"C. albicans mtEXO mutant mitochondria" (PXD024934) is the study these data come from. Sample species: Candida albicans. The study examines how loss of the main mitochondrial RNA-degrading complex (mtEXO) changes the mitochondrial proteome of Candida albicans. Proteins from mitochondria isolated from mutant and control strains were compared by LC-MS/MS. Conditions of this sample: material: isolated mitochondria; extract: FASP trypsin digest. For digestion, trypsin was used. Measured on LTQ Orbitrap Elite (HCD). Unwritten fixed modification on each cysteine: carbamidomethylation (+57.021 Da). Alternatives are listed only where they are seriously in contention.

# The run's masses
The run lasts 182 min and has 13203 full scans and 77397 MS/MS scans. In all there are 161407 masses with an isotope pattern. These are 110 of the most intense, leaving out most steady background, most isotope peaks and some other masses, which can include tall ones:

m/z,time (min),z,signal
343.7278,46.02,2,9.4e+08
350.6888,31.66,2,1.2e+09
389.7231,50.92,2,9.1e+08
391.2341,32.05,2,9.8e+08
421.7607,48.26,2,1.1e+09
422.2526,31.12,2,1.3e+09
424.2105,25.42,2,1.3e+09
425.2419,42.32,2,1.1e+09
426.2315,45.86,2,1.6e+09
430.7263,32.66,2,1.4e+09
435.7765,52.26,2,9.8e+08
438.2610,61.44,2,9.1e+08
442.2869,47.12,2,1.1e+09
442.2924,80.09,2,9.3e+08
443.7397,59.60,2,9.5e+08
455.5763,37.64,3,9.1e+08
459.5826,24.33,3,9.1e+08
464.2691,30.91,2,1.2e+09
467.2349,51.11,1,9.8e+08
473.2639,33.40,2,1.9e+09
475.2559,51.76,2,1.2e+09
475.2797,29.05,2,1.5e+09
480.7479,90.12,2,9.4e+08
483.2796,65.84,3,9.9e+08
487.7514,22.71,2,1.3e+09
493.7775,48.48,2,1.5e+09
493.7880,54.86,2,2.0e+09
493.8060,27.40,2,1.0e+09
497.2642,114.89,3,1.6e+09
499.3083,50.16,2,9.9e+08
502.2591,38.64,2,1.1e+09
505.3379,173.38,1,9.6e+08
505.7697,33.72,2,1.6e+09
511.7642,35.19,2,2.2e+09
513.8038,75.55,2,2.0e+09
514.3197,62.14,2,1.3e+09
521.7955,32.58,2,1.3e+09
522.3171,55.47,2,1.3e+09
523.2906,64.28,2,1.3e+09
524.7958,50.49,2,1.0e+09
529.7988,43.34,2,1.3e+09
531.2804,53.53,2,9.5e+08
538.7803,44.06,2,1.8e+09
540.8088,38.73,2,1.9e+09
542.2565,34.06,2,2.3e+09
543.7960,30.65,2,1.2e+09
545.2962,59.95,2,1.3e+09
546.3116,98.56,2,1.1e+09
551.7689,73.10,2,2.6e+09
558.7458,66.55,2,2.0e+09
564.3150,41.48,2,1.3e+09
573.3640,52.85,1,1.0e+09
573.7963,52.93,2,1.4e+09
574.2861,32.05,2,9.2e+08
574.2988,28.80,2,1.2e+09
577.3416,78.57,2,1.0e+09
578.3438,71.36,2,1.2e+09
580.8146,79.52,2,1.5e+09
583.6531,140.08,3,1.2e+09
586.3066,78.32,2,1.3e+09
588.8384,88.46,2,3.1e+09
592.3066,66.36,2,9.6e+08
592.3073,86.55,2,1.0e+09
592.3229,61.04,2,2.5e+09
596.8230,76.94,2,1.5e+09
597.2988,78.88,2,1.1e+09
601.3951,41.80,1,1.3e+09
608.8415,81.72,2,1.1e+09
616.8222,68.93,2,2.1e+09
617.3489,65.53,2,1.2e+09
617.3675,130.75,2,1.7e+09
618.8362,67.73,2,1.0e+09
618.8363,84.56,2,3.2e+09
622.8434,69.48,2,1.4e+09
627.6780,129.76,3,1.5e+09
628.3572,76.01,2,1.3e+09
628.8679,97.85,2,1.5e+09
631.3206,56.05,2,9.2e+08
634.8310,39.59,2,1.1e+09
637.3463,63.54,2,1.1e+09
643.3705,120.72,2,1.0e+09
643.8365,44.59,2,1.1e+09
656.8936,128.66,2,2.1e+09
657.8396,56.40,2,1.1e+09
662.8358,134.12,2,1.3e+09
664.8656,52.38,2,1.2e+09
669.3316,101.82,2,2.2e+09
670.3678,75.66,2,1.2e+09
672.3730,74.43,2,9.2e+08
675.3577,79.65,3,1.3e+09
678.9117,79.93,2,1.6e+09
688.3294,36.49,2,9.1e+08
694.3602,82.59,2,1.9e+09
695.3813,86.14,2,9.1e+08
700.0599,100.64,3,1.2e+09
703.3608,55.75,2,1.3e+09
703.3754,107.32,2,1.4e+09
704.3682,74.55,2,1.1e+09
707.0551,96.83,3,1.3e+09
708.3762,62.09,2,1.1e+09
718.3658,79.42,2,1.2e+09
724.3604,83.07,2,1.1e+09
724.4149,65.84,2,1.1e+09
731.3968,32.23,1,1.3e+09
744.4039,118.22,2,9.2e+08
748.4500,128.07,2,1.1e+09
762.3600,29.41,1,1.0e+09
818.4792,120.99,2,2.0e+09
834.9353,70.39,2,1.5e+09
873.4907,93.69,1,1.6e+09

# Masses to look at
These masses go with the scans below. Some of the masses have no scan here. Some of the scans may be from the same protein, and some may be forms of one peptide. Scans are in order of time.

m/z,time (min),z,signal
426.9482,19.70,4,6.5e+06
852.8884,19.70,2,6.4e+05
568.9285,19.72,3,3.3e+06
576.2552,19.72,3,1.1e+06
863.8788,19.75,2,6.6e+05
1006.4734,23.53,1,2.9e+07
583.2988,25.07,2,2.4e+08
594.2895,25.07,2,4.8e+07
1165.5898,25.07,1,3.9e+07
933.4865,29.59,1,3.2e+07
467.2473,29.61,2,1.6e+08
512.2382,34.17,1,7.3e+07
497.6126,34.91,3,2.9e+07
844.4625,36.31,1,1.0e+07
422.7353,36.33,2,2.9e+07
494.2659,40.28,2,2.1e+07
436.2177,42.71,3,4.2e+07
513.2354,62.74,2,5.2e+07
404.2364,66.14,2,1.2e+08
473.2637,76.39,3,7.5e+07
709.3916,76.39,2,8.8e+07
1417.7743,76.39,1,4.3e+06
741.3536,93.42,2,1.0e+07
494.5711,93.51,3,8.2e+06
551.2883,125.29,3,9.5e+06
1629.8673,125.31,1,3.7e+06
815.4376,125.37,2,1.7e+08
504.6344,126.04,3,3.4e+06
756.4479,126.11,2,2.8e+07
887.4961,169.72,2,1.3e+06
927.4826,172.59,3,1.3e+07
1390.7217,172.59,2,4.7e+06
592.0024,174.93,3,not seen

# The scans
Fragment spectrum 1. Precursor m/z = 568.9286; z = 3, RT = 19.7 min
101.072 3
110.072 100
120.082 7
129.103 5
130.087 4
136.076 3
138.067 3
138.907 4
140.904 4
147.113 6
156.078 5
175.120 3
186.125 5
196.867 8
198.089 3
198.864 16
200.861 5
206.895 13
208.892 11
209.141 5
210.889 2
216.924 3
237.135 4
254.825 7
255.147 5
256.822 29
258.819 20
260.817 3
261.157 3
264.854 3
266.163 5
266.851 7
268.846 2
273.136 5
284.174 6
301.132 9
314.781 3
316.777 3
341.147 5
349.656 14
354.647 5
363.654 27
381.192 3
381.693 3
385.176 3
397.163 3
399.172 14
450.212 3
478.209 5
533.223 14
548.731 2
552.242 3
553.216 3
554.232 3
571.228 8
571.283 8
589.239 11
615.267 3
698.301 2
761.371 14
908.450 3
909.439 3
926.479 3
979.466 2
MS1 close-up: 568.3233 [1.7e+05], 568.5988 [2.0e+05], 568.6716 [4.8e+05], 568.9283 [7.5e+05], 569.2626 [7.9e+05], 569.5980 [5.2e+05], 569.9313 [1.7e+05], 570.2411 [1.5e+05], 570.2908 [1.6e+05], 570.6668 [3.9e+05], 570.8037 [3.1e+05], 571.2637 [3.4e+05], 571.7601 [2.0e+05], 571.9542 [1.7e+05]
Rank 1: HYNSSHAFPDQHHK, probability 99%
From: Thioesterase domain-containing protein (CAALFM_C205170WA, Q59ZH1)
Peak labels: Imm-Q at 101.072; Imm-H at 110.072; Imm-F at 120.082; y1-H2O at 129.103; y1-NH3 at 130.087; Imm-Y at 136.076; y1 at 147.113; y2-H2O at 266.163; a2 at 273.136; y2 at 284.174; b2 at 301.132; int PDQ at 341.147; b6-H2O++ at 354.647; b6++ at 363.654; y6++ at 381.192; b3-H2O at 397.163; b7++ at 399.172; int PDQH at 478.209; b5-H2O at 571.228; b5 at 589.239; int PDQHH at 615.267; y6 at 761.371; y7 at 908.450

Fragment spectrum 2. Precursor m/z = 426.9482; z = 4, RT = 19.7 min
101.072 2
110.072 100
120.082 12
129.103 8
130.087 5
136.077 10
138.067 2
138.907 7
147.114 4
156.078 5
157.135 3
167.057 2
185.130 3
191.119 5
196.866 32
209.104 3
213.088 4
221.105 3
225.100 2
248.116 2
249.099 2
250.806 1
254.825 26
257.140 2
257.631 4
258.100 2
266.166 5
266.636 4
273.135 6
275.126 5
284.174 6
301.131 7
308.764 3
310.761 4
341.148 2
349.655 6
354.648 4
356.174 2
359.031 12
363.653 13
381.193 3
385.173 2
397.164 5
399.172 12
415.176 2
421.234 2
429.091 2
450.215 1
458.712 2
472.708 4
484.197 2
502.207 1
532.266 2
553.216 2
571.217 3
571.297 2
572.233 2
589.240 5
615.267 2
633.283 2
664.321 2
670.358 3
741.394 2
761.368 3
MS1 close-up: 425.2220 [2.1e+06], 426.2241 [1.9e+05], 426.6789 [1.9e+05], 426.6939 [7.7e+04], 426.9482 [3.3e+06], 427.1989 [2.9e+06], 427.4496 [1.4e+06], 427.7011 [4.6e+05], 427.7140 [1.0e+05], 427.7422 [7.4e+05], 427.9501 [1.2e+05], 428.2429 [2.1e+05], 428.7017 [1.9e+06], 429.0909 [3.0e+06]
Same neutral mass as scan 1, at another charge and at about the same time. The peaks in common include that scan's b2, b5, b6++, b7++, y1, y2, y6 and y6++.
Rank 1: HYNSSHAFPDQHHK, probability 99%
From: Thioesterase domain-containing protein (CAALFM_C205170WA, Q59ZH1)
Peak labels: Imm-Q at 101.072; Imm-H at 110.072; Imm-F at 120.082; y1-H2O at 129.103; y1-NH3 at 130.087; Imm-Y at 136.077; y1 at 147.114; int HA at 209.104; int PD at 213.088; int SH at 225.100; y4-NH3++ at 266.636; a2 at 273.135; int HH at 275.126; y2 at 284.174; b2 at 301.131; int PDQ at 341.148; b6-H2O++ at 354.648; int HAF at 356.174; b6++ at 363.653; y6++ at 381.193; b3-H2O at 397.164; b7++ at 399.172; b3 at 415.176; y3 at 421.234; b8++ at 472.708; b4-H2O at 484.197; b4 at 502.207; y4-NH3 at 532.266; b5 at 589.240; int PDQHH at 615.267; y5 at 664.321; y6 at 761.368

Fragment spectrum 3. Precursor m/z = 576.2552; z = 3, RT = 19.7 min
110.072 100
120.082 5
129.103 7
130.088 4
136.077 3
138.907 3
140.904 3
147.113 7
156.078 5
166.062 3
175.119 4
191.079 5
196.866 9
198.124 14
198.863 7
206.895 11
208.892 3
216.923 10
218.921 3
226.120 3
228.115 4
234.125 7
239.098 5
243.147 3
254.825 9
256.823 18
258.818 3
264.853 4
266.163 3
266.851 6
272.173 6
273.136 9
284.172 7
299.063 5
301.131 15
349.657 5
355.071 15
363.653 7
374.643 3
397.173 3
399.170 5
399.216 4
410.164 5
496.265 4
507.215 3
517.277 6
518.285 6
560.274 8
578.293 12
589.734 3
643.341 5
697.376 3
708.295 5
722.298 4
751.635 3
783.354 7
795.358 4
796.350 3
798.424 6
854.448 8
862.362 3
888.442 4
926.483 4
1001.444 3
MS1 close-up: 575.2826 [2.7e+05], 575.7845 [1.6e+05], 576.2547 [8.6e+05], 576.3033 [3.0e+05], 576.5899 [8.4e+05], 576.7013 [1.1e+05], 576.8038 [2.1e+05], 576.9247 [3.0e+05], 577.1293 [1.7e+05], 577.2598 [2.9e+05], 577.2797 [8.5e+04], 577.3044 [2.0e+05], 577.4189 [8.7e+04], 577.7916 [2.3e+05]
Compared with scan 1, this peptide measures about 21.98 Da heavier. The peaks in common include that scan's b2, b6++, b7++, y1 and y2. Moved by the same mass: that scan's y6 to 783.354.
Rank 1: HYNSSHAFPDQHHK with a sodium ion in place of a proton (+21.982 Da); the site is not settled, probability 90%
From: Thioesterase domain-containing protein (CAALFM_C205170WA, Q59ZH1)
Peak labels: Imm-H at 110.072; Imm-F at 120.082; y1-H2O at 129.103; y1-NH3 at 130.088; Imm-Y at 136.077; y1 at 147.113; y2-H2O at 266.163; a2 at 273.136; y2 at 284.172; b2 at 301.131; b6++ at 363.653; b7++ at 399.170; b10++ at 589.734; b6-H2O at 708.295; b12++ at 722.298; y6 at 783.354; y13++ at 795.358

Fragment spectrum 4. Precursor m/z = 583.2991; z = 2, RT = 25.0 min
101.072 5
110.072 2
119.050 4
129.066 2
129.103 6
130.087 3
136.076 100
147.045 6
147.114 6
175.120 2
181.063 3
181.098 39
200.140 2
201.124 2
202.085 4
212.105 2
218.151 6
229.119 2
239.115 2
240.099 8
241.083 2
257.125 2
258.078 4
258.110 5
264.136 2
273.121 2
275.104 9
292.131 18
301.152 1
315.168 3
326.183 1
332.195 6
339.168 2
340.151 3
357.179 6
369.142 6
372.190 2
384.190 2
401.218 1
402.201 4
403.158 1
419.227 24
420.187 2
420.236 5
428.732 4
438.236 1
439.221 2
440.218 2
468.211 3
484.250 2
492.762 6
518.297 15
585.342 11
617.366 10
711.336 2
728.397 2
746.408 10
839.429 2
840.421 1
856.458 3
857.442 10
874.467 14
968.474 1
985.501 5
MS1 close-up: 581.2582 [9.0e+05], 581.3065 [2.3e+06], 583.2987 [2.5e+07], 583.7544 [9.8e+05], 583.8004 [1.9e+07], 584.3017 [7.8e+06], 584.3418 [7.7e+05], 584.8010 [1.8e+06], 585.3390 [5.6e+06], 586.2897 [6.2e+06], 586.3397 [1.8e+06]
Rank 1: YQQEVVSNAK, probability 99%
From: Serine hydroxymethyltransferase, mitochondrial (SHM1, O13425)
Peak labels: Imm-Q at 101.072; y1-H2O at 129.103; y1-NH3 at 130.087; Imm-Y at 136.076; y1 at 147.114; y2-H2O at 200.140; y2-NH3 at 201.124; int SN at 202.085; y2 at 218.151; int EV at 229.119; int QE-H2O at 240.099; int QQ at 257.125; int QE at 258.110; a2 at 264.136; int SNA at 273.121; b2-NH3 at 275.104; b2 at 292.131; int VSN at 301.152; y3-NH3 at 315.168; y3 at 332.195; int QEV-H2O at 339.168; int QEV at 357.179; int VSNA at 372.190; y4-H2O at 401.218; y4-NH3 at 402.201; y4 at 419.227; b3 at 420.187; y8-H2O++ at 428.732; y9-H2O++ at 492.762; y5 at 518.297; y6 at 617.366; y7-H2O at 728.397; y7 at 746.408; y8-H2O at 856.458; y8-NH3 at 857.442; y8 at 874.467; y9-NH3 at 985.501

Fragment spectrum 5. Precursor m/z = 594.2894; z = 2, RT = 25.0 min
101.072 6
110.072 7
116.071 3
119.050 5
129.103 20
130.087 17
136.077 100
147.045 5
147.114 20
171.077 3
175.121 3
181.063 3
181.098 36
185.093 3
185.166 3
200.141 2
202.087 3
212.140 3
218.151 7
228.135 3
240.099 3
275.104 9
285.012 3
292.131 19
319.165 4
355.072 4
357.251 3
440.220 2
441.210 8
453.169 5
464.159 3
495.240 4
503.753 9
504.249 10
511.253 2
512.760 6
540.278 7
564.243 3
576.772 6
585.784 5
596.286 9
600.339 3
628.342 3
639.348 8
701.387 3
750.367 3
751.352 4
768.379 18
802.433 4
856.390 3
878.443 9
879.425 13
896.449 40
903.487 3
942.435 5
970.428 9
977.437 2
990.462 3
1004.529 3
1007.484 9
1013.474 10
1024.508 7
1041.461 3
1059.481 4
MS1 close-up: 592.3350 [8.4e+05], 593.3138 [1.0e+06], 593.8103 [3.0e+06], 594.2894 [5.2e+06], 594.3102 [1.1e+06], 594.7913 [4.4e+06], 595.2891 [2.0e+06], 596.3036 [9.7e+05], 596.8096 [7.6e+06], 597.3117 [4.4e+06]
Rank 1: no reliable match

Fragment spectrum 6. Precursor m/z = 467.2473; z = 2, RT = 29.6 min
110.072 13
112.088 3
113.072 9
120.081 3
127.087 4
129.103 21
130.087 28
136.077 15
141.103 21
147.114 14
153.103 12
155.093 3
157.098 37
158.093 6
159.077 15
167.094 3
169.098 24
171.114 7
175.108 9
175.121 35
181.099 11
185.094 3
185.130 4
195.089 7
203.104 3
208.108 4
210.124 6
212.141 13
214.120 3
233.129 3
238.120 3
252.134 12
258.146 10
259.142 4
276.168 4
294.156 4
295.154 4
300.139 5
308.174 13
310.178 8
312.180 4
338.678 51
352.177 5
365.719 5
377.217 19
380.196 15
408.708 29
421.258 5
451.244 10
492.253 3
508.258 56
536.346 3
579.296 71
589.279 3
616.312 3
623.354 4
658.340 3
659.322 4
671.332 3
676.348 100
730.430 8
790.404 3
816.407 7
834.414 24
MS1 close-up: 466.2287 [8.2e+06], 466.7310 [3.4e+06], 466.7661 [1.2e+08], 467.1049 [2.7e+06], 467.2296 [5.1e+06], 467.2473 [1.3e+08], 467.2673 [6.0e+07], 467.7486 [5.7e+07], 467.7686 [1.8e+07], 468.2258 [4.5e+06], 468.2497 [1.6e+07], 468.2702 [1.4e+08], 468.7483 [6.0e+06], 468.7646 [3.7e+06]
Rank 1: VGTPAMTTR, probability 99%
From: Serine hydroxymethyltransferase, mitochondrial (SHM1, O13425)
Peak labels: Imm-R-NH3 at 112.088; a2 at 129.103; int PA-CO at 141.103; b2 at 157.098; y1-NH3 at 158.093; int GT at 159.077; int PA at 169.098; int TT-CO at 175.108; y1 at 175.121; int TT-H2O at 185.094; int TT at 203.104; b3 at 258.146; y2-NH3 at 259.142; y2 at 276.168; int PAM at 300.139; y6++ at 338.678; y3 at 377.217; y7-H2O++ at 380.196; y8-H2O++ at 408.708; y4 at 508.258; y5 at 579.296; y6-H2O at 658.340; y6-NH3 at 659.322; y6 at 676.348; y8-H2O at 816.407; y8 at 834.414

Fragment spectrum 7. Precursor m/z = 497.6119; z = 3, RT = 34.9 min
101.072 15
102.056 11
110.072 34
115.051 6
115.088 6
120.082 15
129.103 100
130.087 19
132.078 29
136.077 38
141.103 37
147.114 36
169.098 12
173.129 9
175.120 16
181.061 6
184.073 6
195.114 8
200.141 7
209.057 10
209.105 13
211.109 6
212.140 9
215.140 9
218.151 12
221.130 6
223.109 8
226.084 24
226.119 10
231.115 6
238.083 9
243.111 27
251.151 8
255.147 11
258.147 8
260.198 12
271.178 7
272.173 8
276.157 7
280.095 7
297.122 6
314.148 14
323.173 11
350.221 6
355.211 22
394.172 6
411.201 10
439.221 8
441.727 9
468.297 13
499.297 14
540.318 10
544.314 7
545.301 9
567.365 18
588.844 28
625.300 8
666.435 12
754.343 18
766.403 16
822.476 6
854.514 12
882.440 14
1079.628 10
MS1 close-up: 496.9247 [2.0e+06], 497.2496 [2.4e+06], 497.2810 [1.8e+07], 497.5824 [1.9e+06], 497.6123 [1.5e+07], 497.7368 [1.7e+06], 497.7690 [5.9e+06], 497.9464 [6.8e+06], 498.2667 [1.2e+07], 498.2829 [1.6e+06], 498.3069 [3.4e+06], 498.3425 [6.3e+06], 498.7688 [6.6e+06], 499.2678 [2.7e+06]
Rank 1: NQAPPQSTVVLHAK selected as M+1, probability 99%
From: Thioesterase domain-containing protein (CAALFM_C205170WA, Q59ZH1)
Peak labels: Imm-Q at 101.072; Imm-H at 110.072; y1-H2O at 129.103; y1-NH3 at 130.087; y1 at 147.114; y2-H2O at 200.141; y2 at 218.151; b2-NH3 at 226.084; b2 at 243.111; b3-NH3 at 297.122; b3 at 314.148; int PPQ at 323.173; int VLH at 350.221; y3 at 355.211; b4-NH3 at 394.172; b4 at 411.201; y4 at 468.297; y10++ at 540.318; y5 at 567.365; y11++ at 588.844; y6 at 666.435; y8 at 854.514; y10 at 1079.628

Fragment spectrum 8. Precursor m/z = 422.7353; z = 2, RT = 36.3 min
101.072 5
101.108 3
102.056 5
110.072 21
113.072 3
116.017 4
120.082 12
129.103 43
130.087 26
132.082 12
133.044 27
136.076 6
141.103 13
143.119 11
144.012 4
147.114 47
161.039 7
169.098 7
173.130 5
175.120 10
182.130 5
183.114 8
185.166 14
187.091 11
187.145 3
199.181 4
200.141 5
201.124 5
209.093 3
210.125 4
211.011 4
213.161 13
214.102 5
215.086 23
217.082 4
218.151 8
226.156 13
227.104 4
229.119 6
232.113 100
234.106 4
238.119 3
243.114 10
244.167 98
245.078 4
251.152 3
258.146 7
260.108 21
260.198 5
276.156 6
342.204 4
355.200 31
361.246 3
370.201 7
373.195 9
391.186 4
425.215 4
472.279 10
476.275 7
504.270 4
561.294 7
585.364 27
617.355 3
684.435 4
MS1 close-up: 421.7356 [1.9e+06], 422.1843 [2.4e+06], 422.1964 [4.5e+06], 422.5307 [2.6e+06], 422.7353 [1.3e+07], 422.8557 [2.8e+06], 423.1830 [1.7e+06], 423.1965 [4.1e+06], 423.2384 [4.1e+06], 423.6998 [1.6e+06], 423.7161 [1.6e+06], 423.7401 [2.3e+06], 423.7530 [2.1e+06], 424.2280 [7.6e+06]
Rank 1: CVLVEPK, probability 99%
From: Thioesterase domain-containing protein (CAALFM_C205170WA, Q59ZH1)
Peak labels: Imm-K at 101.108; Imm-E at 102.056; y1-H2O at 129.103; y1-NH3 at 130.087; a1 at 133.044; y1 at 147.114; int VL-CO at 185.166; int VE-CO at 201.124; int EP-H2O at 209.093; int VL at 213.161; y2-H2O at 226.156; int EP at 227.104; int VE at 229.119; a2 at 232.113; y2 at 244.167; b2 at 260.108; int LVE at 342.204; y3-H2O at 355.200; b3 at 373.195; y4 at 472.279; y5 at 585.364; y6 at 684.435

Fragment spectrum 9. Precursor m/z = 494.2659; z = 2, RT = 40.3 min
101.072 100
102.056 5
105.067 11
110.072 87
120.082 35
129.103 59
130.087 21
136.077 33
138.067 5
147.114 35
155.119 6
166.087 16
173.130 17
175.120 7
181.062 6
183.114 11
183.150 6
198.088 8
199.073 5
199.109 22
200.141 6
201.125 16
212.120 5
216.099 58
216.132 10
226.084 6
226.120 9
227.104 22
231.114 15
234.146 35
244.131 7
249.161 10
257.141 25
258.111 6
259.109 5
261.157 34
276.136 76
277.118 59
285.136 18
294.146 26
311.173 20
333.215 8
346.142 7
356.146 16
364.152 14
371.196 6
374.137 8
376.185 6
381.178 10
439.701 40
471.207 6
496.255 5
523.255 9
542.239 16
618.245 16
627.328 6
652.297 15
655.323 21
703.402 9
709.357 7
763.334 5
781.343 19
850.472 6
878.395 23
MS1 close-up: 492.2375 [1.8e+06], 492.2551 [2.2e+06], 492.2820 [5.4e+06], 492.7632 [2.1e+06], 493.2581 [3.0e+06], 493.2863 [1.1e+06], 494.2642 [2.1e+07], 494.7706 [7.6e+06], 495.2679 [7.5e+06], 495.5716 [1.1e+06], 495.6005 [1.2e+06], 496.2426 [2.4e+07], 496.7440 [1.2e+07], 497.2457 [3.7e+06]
Rank 1: HFADALVSK, probability 90%
From: Serine hydroxymethyltransferase, mitochondrial (SHM1, O13425)
Peak labels: Imm-H at 110.072; Imm-F at 120.082; y1-H2O at 129.103; y1-NH3 at 130.087; y1 at 147.114; y2-H2O at 216.132; y2 at 234.146; a2 at 257.141; int ADA at 258.111; b2 at 285.136; y3 at 333.215; int ADAL at 371.196; b4 at 471.207; b5 at 542.239; a6 at 627.328; b6 at 655.323; y7 at 703.402; y8 at 850.472

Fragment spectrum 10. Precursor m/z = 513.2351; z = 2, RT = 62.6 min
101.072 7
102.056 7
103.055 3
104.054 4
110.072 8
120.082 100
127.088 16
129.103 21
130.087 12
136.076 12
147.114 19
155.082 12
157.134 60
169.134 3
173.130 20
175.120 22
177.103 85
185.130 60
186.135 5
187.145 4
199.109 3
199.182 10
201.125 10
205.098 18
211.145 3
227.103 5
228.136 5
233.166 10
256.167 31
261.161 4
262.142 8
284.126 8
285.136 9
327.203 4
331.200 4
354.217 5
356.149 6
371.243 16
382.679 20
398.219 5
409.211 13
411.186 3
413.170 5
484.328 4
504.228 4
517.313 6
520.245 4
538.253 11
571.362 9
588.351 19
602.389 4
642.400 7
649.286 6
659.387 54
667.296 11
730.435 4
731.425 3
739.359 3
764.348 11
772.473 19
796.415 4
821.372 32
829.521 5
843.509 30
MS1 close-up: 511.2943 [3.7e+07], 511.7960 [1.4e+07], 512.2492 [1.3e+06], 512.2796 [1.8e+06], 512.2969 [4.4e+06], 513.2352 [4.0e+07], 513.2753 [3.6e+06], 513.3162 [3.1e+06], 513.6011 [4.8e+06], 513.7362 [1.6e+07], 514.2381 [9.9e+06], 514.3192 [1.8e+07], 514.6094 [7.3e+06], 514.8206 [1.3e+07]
Rank 1: GFGPEEFDK, probability 99%
From: Serine hydroxymethyltransferase, mitochondrial (SHM1, O13425)
Peak labels: Imm-E at 102.056; Imm-F at 120.082; y1-H2O at 129.103; y1-NH3 at 130.087; y1 at 147.114; a2 at 177.103; b2 at 205.098; y2 at 262.142; int GPE at 284.126; int PEE at 356.149; y6++ at 382.679; y3 at 409.211; y7++ at 411.186; int GPEE at 413.170; parent-H2O++ at 504.228; y4-H2O at 520.245; y4 at 538.253; y5-H2O at 649.286; y5 at 667.296; y6 at 764.348; y7 at 821.372

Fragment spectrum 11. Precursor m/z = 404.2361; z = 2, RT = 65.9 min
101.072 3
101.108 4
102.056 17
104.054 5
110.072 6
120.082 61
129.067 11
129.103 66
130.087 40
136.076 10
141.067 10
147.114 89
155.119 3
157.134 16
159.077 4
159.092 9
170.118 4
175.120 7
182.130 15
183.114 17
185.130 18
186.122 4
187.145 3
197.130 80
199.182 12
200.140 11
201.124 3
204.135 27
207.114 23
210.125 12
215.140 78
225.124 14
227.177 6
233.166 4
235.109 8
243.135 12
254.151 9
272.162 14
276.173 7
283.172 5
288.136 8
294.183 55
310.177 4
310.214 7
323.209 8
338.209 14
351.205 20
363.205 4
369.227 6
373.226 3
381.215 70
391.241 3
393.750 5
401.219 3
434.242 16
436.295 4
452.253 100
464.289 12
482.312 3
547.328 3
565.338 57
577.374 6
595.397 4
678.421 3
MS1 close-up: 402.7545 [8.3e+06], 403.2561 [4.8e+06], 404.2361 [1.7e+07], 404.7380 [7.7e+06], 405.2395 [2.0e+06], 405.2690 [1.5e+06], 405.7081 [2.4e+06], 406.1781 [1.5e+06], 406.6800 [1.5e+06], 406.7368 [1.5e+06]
Rank 1: ELLASFK, probability 98%
From: Serine hydroxymethyltransferase, mitochondrial (SHM1, O13425)
Peak labels: Imm-K at 101.108; a1 at 102.056; Imm-F at 120.082; y1-H2O at 129.103; y1-NH3 at 130.087; int AS-H2O at 141.067; y1 at 147.114; int LA-CO at 157.134; int AS at 159.077; int LA at 185.130; int LL-CO at 199.182; int SF-CO at 207.114; a2 at 215.140; b2-H2O at 225.124; int LL at 227.177; int SF at 235.109; b2 at 243.135; int LAS-H2O at 254.151; int LAS at 272.162; y2-H2O at 276.173; y5++ at 283.172; y2 at 294.183; b3-H2O at 338.209; y3-H2O at 363.205; y3 at 381.215; y4-H2O at 434.242; y4 at 452.253; y5-H2O at 547.328; y5 at 565.338; y6 at 678.421

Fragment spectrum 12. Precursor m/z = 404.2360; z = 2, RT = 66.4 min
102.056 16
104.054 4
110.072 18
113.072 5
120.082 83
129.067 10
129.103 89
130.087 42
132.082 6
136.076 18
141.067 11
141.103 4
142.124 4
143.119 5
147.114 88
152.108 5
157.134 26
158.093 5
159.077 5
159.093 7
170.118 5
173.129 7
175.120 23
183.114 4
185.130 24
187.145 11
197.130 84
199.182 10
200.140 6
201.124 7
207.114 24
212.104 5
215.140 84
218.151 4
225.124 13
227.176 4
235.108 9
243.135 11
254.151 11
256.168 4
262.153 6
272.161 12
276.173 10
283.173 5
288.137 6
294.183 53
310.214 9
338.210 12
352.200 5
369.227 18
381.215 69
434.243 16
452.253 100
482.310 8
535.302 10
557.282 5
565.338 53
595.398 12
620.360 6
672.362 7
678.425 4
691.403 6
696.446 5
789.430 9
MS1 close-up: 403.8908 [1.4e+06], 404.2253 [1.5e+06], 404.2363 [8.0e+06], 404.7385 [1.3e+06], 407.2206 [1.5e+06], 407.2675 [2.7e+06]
Same precursor as scan 11. Shared peaks include scan 11's b2, y1, y2, y3, y4, y5, y5++ and y6.
Rank 1: ELLASFK, probability 98%
From: Serine hydroxymethyltransferase, mitochondrial (SHM1, O13425)
Peak labels: a1 at 102.056; Imm-F at 120.082; y1-H2O at 129.103; y1-NH3 at 130.087; int AS-H2O at 141.067; y1 at 147.114; int LA-CO at 157.134; int AS at 159.077; int LA at 185.130; int LL-CO at 199.182; int SF-CO at 207.114; a2 at 215.140; b2-H2O at 225.124; int LL at 227.176; int SF at 235.108; b2 at 243.135; int LAS-H2O at 254.151; int LAS at 272.161; y2-H2O at 276.173; y5++ at 283.173; y2 at 294.183; b3-H2O at 338.210; y3 at 381.215; y4-H2O at 434.243; y4 at 452.253; y5 at 565.338; y6 at 678.425

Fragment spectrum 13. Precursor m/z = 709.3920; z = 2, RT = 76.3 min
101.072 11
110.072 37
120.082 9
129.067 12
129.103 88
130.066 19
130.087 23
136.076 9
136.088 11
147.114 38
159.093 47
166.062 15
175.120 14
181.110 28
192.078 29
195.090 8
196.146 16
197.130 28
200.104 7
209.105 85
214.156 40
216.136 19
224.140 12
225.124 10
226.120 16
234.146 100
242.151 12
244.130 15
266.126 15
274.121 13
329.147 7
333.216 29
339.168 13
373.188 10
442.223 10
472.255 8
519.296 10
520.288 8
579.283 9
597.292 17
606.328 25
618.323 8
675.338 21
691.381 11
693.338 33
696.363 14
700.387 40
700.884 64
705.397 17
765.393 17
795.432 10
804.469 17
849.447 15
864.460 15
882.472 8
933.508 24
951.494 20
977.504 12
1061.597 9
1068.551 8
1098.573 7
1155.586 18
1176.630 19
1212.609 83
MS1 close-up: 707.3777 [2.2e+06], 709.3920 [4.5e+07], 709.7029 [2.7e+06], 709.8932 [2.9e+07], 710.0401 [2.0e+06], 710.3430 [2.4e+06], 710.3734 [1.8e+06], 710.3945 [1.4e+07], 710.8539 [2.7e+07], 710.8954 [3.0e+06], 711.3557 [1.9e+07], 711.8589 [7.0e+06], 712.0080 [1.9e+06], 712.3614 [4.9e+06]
Rank 1: QLDKEVVSWVSK, probability 99%
From: Serine hydroxymethyltransferase, mitochondrial (SHM1, O13425)
Peak labels: a1 at 101.072; y1-H2O at 129.103; y1-NH3 at 130.087; y1 at 147.114; Imm-W at 159.093; a2 at 214.156; y2-H2O at 216.136; b2-H2O at 224.140; b2-NH3 at 225.124; y2 at 234.146; b2 at 242.151; int DK at 244.130; int SW at 274.121; y3 at 333.216; b3-H2O at 339.168; int VSW at 373.188; int VVSW at 472.255; y4 at 519.296; b5-NH3 at 597.292; y5 at 606.328; b6-NH3 at 696.363; parent-H2O++ at 700.387; parent-NH3++ at 700.884; y6 at 705.397; b7-NH3 at 795.432; y7 at 804.469; y8 at 933.508; y9 at 1061.597; b9-NH3 at 1068.551; y10 at 1176.630

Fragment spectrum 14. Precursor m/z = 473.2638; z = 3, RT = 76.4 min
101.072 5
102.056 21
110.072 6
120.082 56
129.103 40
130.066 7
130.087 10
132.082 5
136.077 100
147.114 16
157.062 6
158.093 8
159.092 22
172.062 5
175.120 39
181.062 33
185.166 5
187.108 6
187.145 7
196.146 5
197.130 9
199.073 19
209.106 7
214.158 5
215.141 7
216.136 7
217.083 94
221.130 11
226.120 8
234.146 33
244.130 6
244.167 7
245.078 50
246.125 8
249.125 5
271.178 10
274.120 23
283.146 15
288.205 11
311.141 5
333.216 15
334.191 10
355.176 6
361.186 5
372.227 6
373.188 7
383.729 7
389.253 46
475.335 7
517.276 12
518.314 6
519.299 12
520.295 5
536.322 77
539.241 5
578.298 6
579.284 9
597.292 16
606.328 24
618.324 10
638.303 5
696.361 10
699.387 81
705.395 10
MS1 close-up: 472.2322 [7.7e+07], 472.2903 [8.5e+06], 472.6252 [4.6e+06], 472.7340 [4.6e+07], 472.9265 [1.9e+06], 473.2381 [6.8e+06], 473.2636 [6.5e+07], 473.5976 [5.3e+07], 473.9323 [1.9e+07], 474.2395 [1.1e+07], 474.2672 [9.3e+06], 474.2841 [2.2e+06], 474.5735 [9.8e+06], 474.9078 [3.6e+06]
The same neutral mass as scan 13, in a different charge state and at about the same time. The peaks in common include that scan's y1, y2, y3, y4, y5 and y6.
Rank 1: QLDKEVVSWVSK, probability 99%
From: Serine hydroxymethyltransferase, mitochondrial (SHM1, O13425)
Peak labels: a1 at 101.072; Imm-E at 102.056; y1-H2O at 129.103; y1-NH3 at 130.087; y1 at 147.114; Imm-W at 159.092; a2 at 214.158; y2-H2O at 216.136; y2 at 234.146; y3 at 333.216; y4 at 519.299; b5-NH3 at 597.292; y5 at 606.328; b6-NH3 at 696.361; y6 at 705.395

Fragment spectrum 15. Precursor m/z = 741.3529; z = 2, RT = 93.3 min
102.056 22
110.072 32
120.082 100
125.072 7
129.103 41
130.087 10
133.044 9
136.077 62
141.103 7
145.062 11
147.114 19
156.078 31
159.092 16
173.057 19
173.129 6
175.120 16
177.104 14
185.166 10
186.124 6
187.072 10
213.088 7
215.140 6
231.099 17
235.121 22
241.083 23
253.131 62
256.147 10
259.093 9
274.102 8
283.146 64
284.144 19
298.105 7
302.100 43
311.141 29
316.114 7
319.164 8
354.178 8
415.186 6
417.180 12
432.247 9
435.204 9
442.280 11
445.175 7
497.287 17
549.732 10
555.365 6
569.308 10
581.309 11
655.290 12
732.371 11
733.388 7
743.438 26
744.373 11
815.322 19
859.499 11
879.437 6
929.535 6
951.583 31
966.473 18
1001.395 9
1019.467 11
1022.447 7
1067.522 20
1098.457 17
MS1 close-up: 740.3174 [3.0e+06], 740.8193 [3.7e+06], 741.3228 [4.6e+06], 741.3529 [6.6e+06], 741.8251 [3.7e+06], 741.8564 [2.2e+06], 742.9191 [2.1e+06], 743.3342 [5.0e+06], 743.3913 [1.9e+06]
Rank 1: N(deam)GELTSFYHLGDK, probability 98%
From: Thioesterase domain-containing protein (CAALFM_C205170WA, Q59ZH1)
Peak labels: Imm-E at 102.056; Imm-H at 110.072; Imm-F at 120.082; y1-H2O at 129.103; y1-NH3 at 130.087; Imm-Y at 136.077; a2 at 145.062; y1 at 147.114; b2 at 173.057; a3 at 274.102; b3 at 302.100; y3 at 319.164; b4 at 415.186; y4 at 432.247; y5 at 569.308; y6 at 732.371; y7 at 879.437; y8 at 966.473; y9 at 1067.522

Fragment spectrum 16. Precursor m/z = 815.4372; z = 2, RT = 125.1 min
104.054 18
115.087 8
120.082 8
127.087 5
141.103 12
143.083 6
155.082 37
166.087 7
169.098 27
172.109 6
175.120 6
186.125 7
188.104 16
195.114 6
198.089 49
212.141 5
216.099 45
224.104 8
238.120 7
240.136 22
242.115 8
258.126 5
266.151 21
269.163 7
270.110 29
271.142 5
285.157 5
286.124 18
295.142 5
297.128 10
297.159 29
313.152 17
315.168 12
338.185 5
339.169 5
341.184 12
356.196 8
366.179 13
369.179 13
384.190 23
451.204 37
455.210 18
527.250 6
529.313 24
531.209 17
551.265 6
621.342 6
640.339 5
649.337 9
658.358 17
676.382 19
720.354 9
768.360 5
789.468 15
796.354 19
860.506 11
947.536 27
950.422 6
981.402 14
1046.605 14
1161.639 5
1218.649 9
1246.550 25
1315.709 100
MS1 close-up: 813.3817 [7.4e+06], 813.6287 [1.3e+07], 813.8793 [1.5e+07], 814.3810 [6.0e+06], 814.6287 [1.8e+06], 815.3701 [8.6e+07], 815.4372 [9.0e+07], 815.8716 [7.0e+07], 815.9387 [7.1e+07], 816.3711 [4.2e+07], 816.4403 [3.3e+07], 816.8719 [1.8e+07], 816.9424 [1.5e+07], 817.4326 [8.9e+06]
Rank 1: NTVPGDVSALFPSGLR, probability 99%
From: Serine hydroxymethyltransferase, mitochondrial (SHM1, O13425)
Peak labels: Imm-F at 120.082; int PG-CO at 127.087; int PG at 155.082; y1 at 175.120; a2 at 188.104; b2-H2O at 198.089; b2 at 216.099; int PGD at 270.110; b3-H2O at 297.159; b3 at 315.168; int VPGD at 369.179; int PGDVSA at 527.250; y5 at 529.313; y13++ at 658.358; y6 at 676.382; y7 at 789.468; y8 at 860.506; y9 at 947.536; y10 at 1046.605; y11 at 1161.639; y12 at 1218.649; y13 at 1315.709
Likely interfering peptide: GSPAAPPAPGMGGMPGMF (2+, m/z 815.37): y1 at 166.087; b3 at 242.115; y2 at 297.128; b4 at 313.152; b5 at 384.190; y4 at 451.204; b8 at 649.337; y10 at 981.402; y13 at 1246.550

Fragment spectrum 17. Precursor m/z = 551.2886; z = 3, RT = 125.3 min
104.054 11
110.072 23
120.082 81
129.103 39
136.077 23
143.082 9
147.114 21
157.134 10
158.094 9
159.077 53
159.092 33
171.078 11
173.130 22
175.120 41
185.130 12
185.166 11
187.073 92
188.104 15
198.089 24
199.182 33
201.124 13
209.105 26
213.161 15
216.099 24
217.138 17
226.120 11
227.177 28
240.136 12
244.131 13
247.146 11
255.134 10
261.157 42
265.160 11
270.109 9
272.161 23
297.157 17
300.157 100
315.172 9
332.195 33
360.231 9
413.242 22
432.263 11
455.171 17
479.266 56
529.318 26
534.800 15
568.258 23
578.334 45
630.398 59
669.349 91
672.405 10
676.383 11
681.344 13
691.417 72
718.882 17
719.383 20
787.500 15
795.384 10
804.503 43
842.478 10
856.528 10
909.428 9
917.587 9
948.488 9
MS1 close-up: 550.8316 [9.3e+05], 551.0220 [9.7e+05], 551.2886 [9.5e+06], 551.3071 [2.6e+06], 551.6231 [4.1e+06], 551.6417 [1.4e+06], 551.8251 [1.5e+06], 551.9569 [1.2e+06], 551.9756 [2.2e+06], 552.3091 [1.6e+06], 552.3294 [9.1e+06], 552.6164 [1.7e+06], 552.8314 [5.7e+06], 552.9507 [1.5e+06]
Rank 1: NTVPGDVSALFPSGLR and a sodium ion in place of a proton (+21.982 Da), position not fixed by the fragments, probability 40%
From: Serine hydroxymethyltransferase, mitochondrial (SHM1, O13425), if the peptide is right
Peak labels: Imm-F at 120.082; y1-NH3 at 158.094; y1 at 175.120; a2 at 188.104; b2-H2O at 198.089; b2 at 216.099; y5++ at 265.160; int SAL at 272.161; b3-H2O at 297.157; b3 at 315.172; y4 at 432.263; y5 at 529.318; y13++ at 669.349; y6 at 676.383; y14++ at 718.882; y14++ M+1 at 719.383

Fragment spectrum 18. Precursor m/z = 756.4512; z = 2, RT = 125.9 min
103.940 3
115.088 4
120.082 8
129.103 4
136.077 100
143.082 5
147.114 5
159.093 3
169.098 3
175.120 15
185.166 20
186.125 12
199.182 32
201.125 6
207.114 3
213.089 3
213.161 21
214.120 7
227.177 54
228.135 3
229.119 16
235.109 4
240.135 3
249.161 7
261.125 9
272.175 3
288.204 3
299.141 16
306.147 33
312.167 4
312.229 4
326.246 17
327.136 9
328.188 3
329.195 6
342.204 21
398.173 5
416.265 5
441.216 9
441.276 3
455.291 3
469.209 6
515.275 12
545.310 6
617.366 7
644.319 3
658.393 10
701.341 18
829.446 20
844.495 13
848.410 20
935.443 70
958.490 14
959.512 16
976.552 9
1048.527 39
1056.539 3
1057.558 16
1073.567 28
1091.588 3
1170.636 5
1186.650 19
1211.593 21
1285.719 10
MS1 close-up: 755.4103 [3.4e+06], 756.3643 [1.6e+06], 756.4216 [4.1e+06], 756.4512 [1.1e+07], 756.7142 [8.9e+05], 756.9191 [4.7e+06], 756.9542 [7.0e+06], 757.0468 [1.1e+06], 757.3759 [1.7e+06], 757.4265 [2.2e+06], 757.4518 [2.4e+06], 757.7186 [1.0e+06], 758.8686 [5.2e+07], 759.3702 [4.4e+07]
Rank 1: LLVINDSVLEQIR, probability 90%
From: Thioesterase domain-containing protein (CAALFM_C205170WA, Q59ZH1)
Peak labels: y1 at 175.120; a2 at 199.182; b2 at 227.177; y2 at 288.204; b3 at 326.246; y3 at 416.265; y4 at 545.310; y5 at 658.393; y7 at 844.495; y9-NH3 at 1056.539; y9 at 1073.567; y10 at 1186.650; y11 at 1285.719
Likely interfering peptide: IDLLVEPDVLTER (2+, m/z 756.42): b2 at 229.119; b3 at 342.204; b4 at 455.291; y5 at 617.366; y7 at 829.446; y8 at 958.490; y9 at 1057.558; y10 at 1170.636

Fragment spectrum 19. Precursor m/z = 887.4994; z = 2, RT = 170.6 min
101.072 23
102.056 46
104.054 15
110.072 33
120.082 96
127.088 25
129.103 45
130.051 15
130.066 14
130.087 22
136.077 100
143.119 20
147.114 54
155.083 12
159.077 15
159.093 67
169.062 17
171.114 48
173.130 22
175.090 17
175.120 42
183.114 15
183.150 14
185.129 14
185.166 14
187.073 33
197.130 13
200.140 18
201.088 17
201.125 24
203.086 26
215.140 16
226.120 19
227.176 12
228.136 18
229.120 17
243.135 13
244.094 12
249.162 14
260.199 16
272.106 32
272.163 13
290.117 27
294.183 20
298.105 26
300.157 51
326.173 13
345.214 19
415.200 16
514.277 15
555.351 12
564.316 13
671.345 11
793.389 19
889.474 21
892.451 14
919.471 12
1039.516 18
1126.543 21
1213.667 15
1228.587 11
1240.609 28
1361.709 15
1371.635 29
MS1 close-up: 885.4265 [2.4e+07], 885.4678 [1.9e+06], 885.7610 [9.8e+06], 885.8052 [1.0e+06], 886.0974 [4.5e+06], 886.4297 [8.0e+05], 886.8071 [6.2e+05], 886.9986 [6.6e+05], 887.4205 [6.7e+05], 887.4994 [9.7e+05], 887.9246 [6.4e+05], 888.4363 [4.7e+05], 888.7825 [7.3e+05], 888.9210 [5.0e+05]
Rank 1: VAEFIDQAVNIAIELK selected as M+1, probability 45%
From: Serine hydroxymethyltransferase, mitochondrial (SHM1, O13425), if the peptide is right
Peak labels: Imm-Q at 101.072; Imm-E at 102.056; Imm-F at 120.082; y1-H2O at 129.103; y1-NH3 at 130.087; a2 at 143.119; y1 at 147.114; b2 at 171.114; y2 at 260.199; a3 at 272.163; b3 at 300.157; y5-H2O at 555.351

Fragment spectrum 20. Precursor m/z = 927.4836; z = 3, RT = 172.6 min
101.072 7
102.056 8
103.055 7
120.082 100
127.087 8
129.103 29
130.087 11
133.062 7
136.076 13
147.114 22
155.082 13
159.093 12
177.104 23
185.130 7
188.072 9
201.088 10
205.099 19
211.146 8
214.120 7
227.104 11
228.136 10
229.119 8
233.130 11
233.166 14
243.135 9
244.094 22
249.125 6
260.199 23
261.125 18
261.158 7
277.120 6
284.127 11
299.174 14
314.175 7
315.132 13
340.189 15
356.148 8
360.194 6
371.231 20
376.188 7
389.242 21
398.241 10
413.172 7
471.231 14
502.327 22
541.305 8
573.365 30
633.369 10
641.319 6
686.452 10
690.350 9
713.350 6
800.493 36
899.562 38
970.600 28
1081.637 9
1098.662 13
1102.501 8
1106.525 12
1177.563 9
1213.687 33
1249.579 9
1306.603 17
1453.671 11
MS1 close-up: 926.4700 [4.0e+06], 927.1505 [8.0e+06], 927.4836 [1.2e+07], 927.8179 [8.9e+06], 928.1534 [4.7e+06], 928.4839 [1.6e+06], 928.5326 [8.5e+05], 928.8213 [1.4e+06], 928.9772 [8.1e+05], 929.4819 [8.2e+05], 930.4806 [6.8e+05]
Rank 1: GFGPEEFDKVAEFIDQAVNIAIELK selected as M+1, probability 99%
From: Serine hydroxymethyltransferase, mitochondrial (SHM1, O13425)
Peak labels: Imm-Q at 101.072; Imm-E at 102.056; Imm-F at 120.082; int GP-CO at 127.087; y1-H2O at 129.103; y1-NH3 at 130.087; y1 at 147.114; int GP at 155.082; a2 at 177.104; int IA at 185.130; int AE at 201.088; b2 at 205.099; int VN at 214.120; int PE at 227.104; int NI at 228.136; int ID at 229.119; int IE at 243.135; int DQ at 244.094; int EF-CO at 249.125; y2 at 260.199; int EF at 277.120; int GPE at 284.127; int QAV at 299.174; int AIE at 314.175; int DQA at 315.132; int PEE at 356.148; y3-H2O at 371.231; int FID at 376.188; y3 at 389.242; int AVNI at 398.241; int GPEE at 413.172; y4 at 502.327; y5 at 573.365; y6 at 686.452; y7 at 800.493; y8 at 899.562; y9 at 970.600; y10-NH3 at 1081.637; y10 at 1098.662; b10 at 1106.525; b11 at 1177.563; y11 at 1213.687; b12 at 1306.603; b13 at 1453.671

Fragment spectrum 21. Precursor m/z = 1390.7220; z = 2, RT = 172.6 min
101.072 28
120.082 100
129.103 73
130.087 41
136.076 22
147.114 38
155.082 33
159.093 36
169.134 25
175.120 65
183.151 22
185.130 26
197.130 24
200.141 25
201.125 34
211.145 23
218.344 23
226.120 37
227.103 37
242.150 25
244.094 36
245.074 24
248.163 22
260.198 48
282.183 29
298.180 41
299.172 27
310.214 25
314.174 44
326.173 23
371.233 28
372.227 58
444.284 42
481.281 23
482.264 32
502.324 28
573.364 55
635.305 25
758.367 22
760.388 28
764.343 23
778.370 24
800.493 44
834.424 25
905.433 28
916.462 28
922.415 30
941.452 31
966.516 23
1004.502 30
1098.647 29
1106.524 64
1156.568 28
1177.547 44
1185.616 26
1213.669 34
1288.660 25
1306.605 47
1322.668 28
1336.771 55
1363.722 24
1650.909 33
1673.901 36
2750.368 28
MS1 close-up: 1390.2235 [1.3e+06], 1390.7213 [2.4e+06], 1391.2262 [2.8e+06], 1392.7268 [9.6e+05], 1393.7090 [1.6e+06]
Rank 1: GFGPEEFDKVAEFIDQAVNIAIELK selected as M+1, probability 90%
From: Serine hydroxymethyltransferase, mitochondrial (SHM1, O13425)
Peak labels: Imm-Q at 101.072; Imm-F at 120.082; y1-H2O at 129.103; y1-NH3 at 130.087; y1 at 147.114; y2 at 260.198; int QAV at 299.172; int AIE at 314.174; y3-H2O at 371.233; y4 at 502.324; y5 at 573.364; b7 at 764.343; y7 at 800.493; b16++ at 905.433; y10 at 1098.647; b10 at 1106.524; b11 at 1177.547; y11 at 1213.669; b12 at 1306.605; y15 at 1673.901

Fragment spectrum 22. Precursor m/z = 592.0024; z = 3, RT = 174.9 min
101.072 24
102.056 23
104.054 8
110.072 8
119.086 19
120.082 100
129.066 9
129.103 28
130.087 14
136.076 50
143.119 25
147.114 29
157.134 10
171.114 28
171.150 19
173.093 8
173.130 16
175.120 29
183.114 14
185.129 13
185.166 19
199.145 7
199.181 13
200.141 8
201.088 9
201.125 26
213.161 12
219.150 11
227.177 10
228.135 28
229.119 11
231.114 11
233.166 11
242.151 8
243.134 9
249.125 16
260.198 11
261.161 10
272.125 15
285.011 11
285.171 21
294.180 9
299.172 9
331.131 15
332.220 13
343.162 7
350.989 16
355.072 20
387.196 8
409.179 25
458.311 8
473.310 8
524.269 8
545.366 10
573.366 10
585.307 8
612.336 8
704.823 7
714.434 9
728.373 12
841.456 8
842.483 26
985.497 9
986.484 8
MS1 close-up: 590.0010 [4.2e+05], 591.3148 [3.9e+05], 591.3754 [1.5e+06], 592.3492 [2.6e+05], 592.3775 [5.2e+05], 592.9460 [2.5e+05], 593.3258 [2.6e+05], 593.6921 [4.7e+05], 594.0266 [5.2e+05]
Rank 1: VAEFIDQAVNIAIELK selected as M+1, probability 60%
From: Serine hydroxymethyltransferase, mitochondrial (SHM1, O13425), if the peptide is right
Peak labels: Imm-Q at 101.072; Imm-E at 102.056; Imm-F at 120.082; y1-H2O at 129.103; y1-NH3 at 130.087; a2 at 143.119; y1 at 147.114; b2 at 171.114; y2 at 260.198; int QAV at 299.172; y5 at 573.366

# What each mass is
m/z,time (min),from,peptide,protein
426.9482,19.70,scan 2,HYNSSHAFPDQHHK,Thioesterase domain-containing protein (Q59ZH1)
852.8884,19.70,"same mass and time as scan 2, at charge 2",HYNSSHAFPDQHHK,Thioesterase domain-containing protein (Q59ZH1)
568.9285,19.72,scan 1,HYNSSHAFPDQHHK,Thioesterase domain-containing protein (Q59ZH1)
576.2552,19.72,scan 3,"HYNSSHAFPDQHHK, carrying a sodium ion in place of a proton (+21.982 Da) at an undetermined site",Thioesterase domain-containing protein (Q59ZH1)
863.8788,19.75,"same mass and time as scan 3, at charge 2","HYNSSHAFPDQHHK plus a sodium ion in place of a proton (+21.982 Da), site not determined",Thioesterase domain-containing protein (Q59ZH1)
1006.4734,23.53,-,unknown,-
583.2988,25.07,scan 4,YQQEVVSNAK,SHM1
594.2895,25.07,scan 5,unknown,-
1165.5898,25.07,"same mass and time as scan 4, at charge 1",YQQEVVSNAK,SHM1
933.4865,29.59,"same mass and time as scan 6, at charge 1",VGTPAMTTR,SHM1
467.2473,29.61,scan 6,VGTPAMTTR,SHM1
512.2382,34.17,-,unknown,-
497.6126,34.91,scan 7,NQAPPQSTVVLHAK selected as M+1,Thioesterase domain-containing protein (Q59ZH1)
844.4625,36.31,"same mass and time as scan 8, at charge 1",CVLVEPK,Thioesterase domain-containing protein (Q59ZH1)
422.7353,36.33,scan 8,CVLVEPK,Thioesterase domain-containing protein (Q59ZH1)
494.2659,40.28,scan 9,HFADALVSK,SHM1
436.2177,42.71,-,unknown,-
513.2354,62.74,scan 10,GFGPEEFDK,SHM1
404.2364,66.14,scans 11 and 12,ELLASFK,SHM1
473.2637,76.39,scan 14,QLDKEVVSWVSK,SHM1
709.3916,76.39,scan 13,QLDKEVVSWVSK,SHM1
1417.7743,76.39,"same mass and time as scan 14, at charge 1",QLDKEVVSWVSK,SHM1
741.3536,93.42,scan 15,N(deam)GELTSFYHLGDK,Thioesterase domain-containing protein (Q59ZH1)
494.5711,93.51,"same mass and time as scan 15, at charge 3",N(deam)GELTSFYHLGDK,Thioesterase domain-containing protein (Q59ZH1)
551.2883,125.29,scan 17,NTVPGDVSALFPSGLR + a sodium ion in place of a proton (+21.982 Da) (site open) (only a guess),"SHM1, if the peptide is right"
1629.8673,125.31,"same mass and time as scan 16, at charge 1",NTVPGDVSALFPSGLR,SHM1
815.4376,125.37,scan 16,NTVPGDVSALFPSGLR,SHM1
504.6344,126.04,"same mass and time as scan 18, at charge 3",LLVINDSVLEQIR,Thioesterase domain-containing protein (Q59ZH1)
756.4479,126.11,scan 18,LLVINDSVLEQIR,Thioesterase domain-containing protein (Q59ZH1)
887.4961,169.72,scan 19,VAEFIDQAVNIAIELK selected as M+1 (only a guess),"SHM1, if the peptide is right"
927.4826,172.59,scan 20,GFGPEEFDKVAEFIDQAVNIAIELK selected as M+1,SHM1
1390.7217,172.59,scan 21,GFGPEEFDKVAEFIDQAVNIAIELK selected as M+1,SHM1
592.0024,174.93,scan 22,VAEFIDQAVNIAIELK selected as M+1 (uncertain),"SHM1, if the peptide is right"

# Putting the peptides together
- Scans 1, 2, 3, 7, 8, 15 and 18: 5 peptides of Thioesterase domain-containing protein (CAALFM_C205170WA, Q59ZH1). These scans cover residues 36-48, 64-77, 103-115, 160-173 and 207-213 of its 223 residues.
- Scans 4, 6, 9, 10, 11, 12, 13, 14, 16, 20 and 21: 8 peptides of Serine hydroxymethyltransferase, mitochondrial (SHM1, O13425). These scans cover residues 339-357, 399-448, 458-464 and 475-486 of its 493 residues. Scans 17, 19 and 22 may belong here too.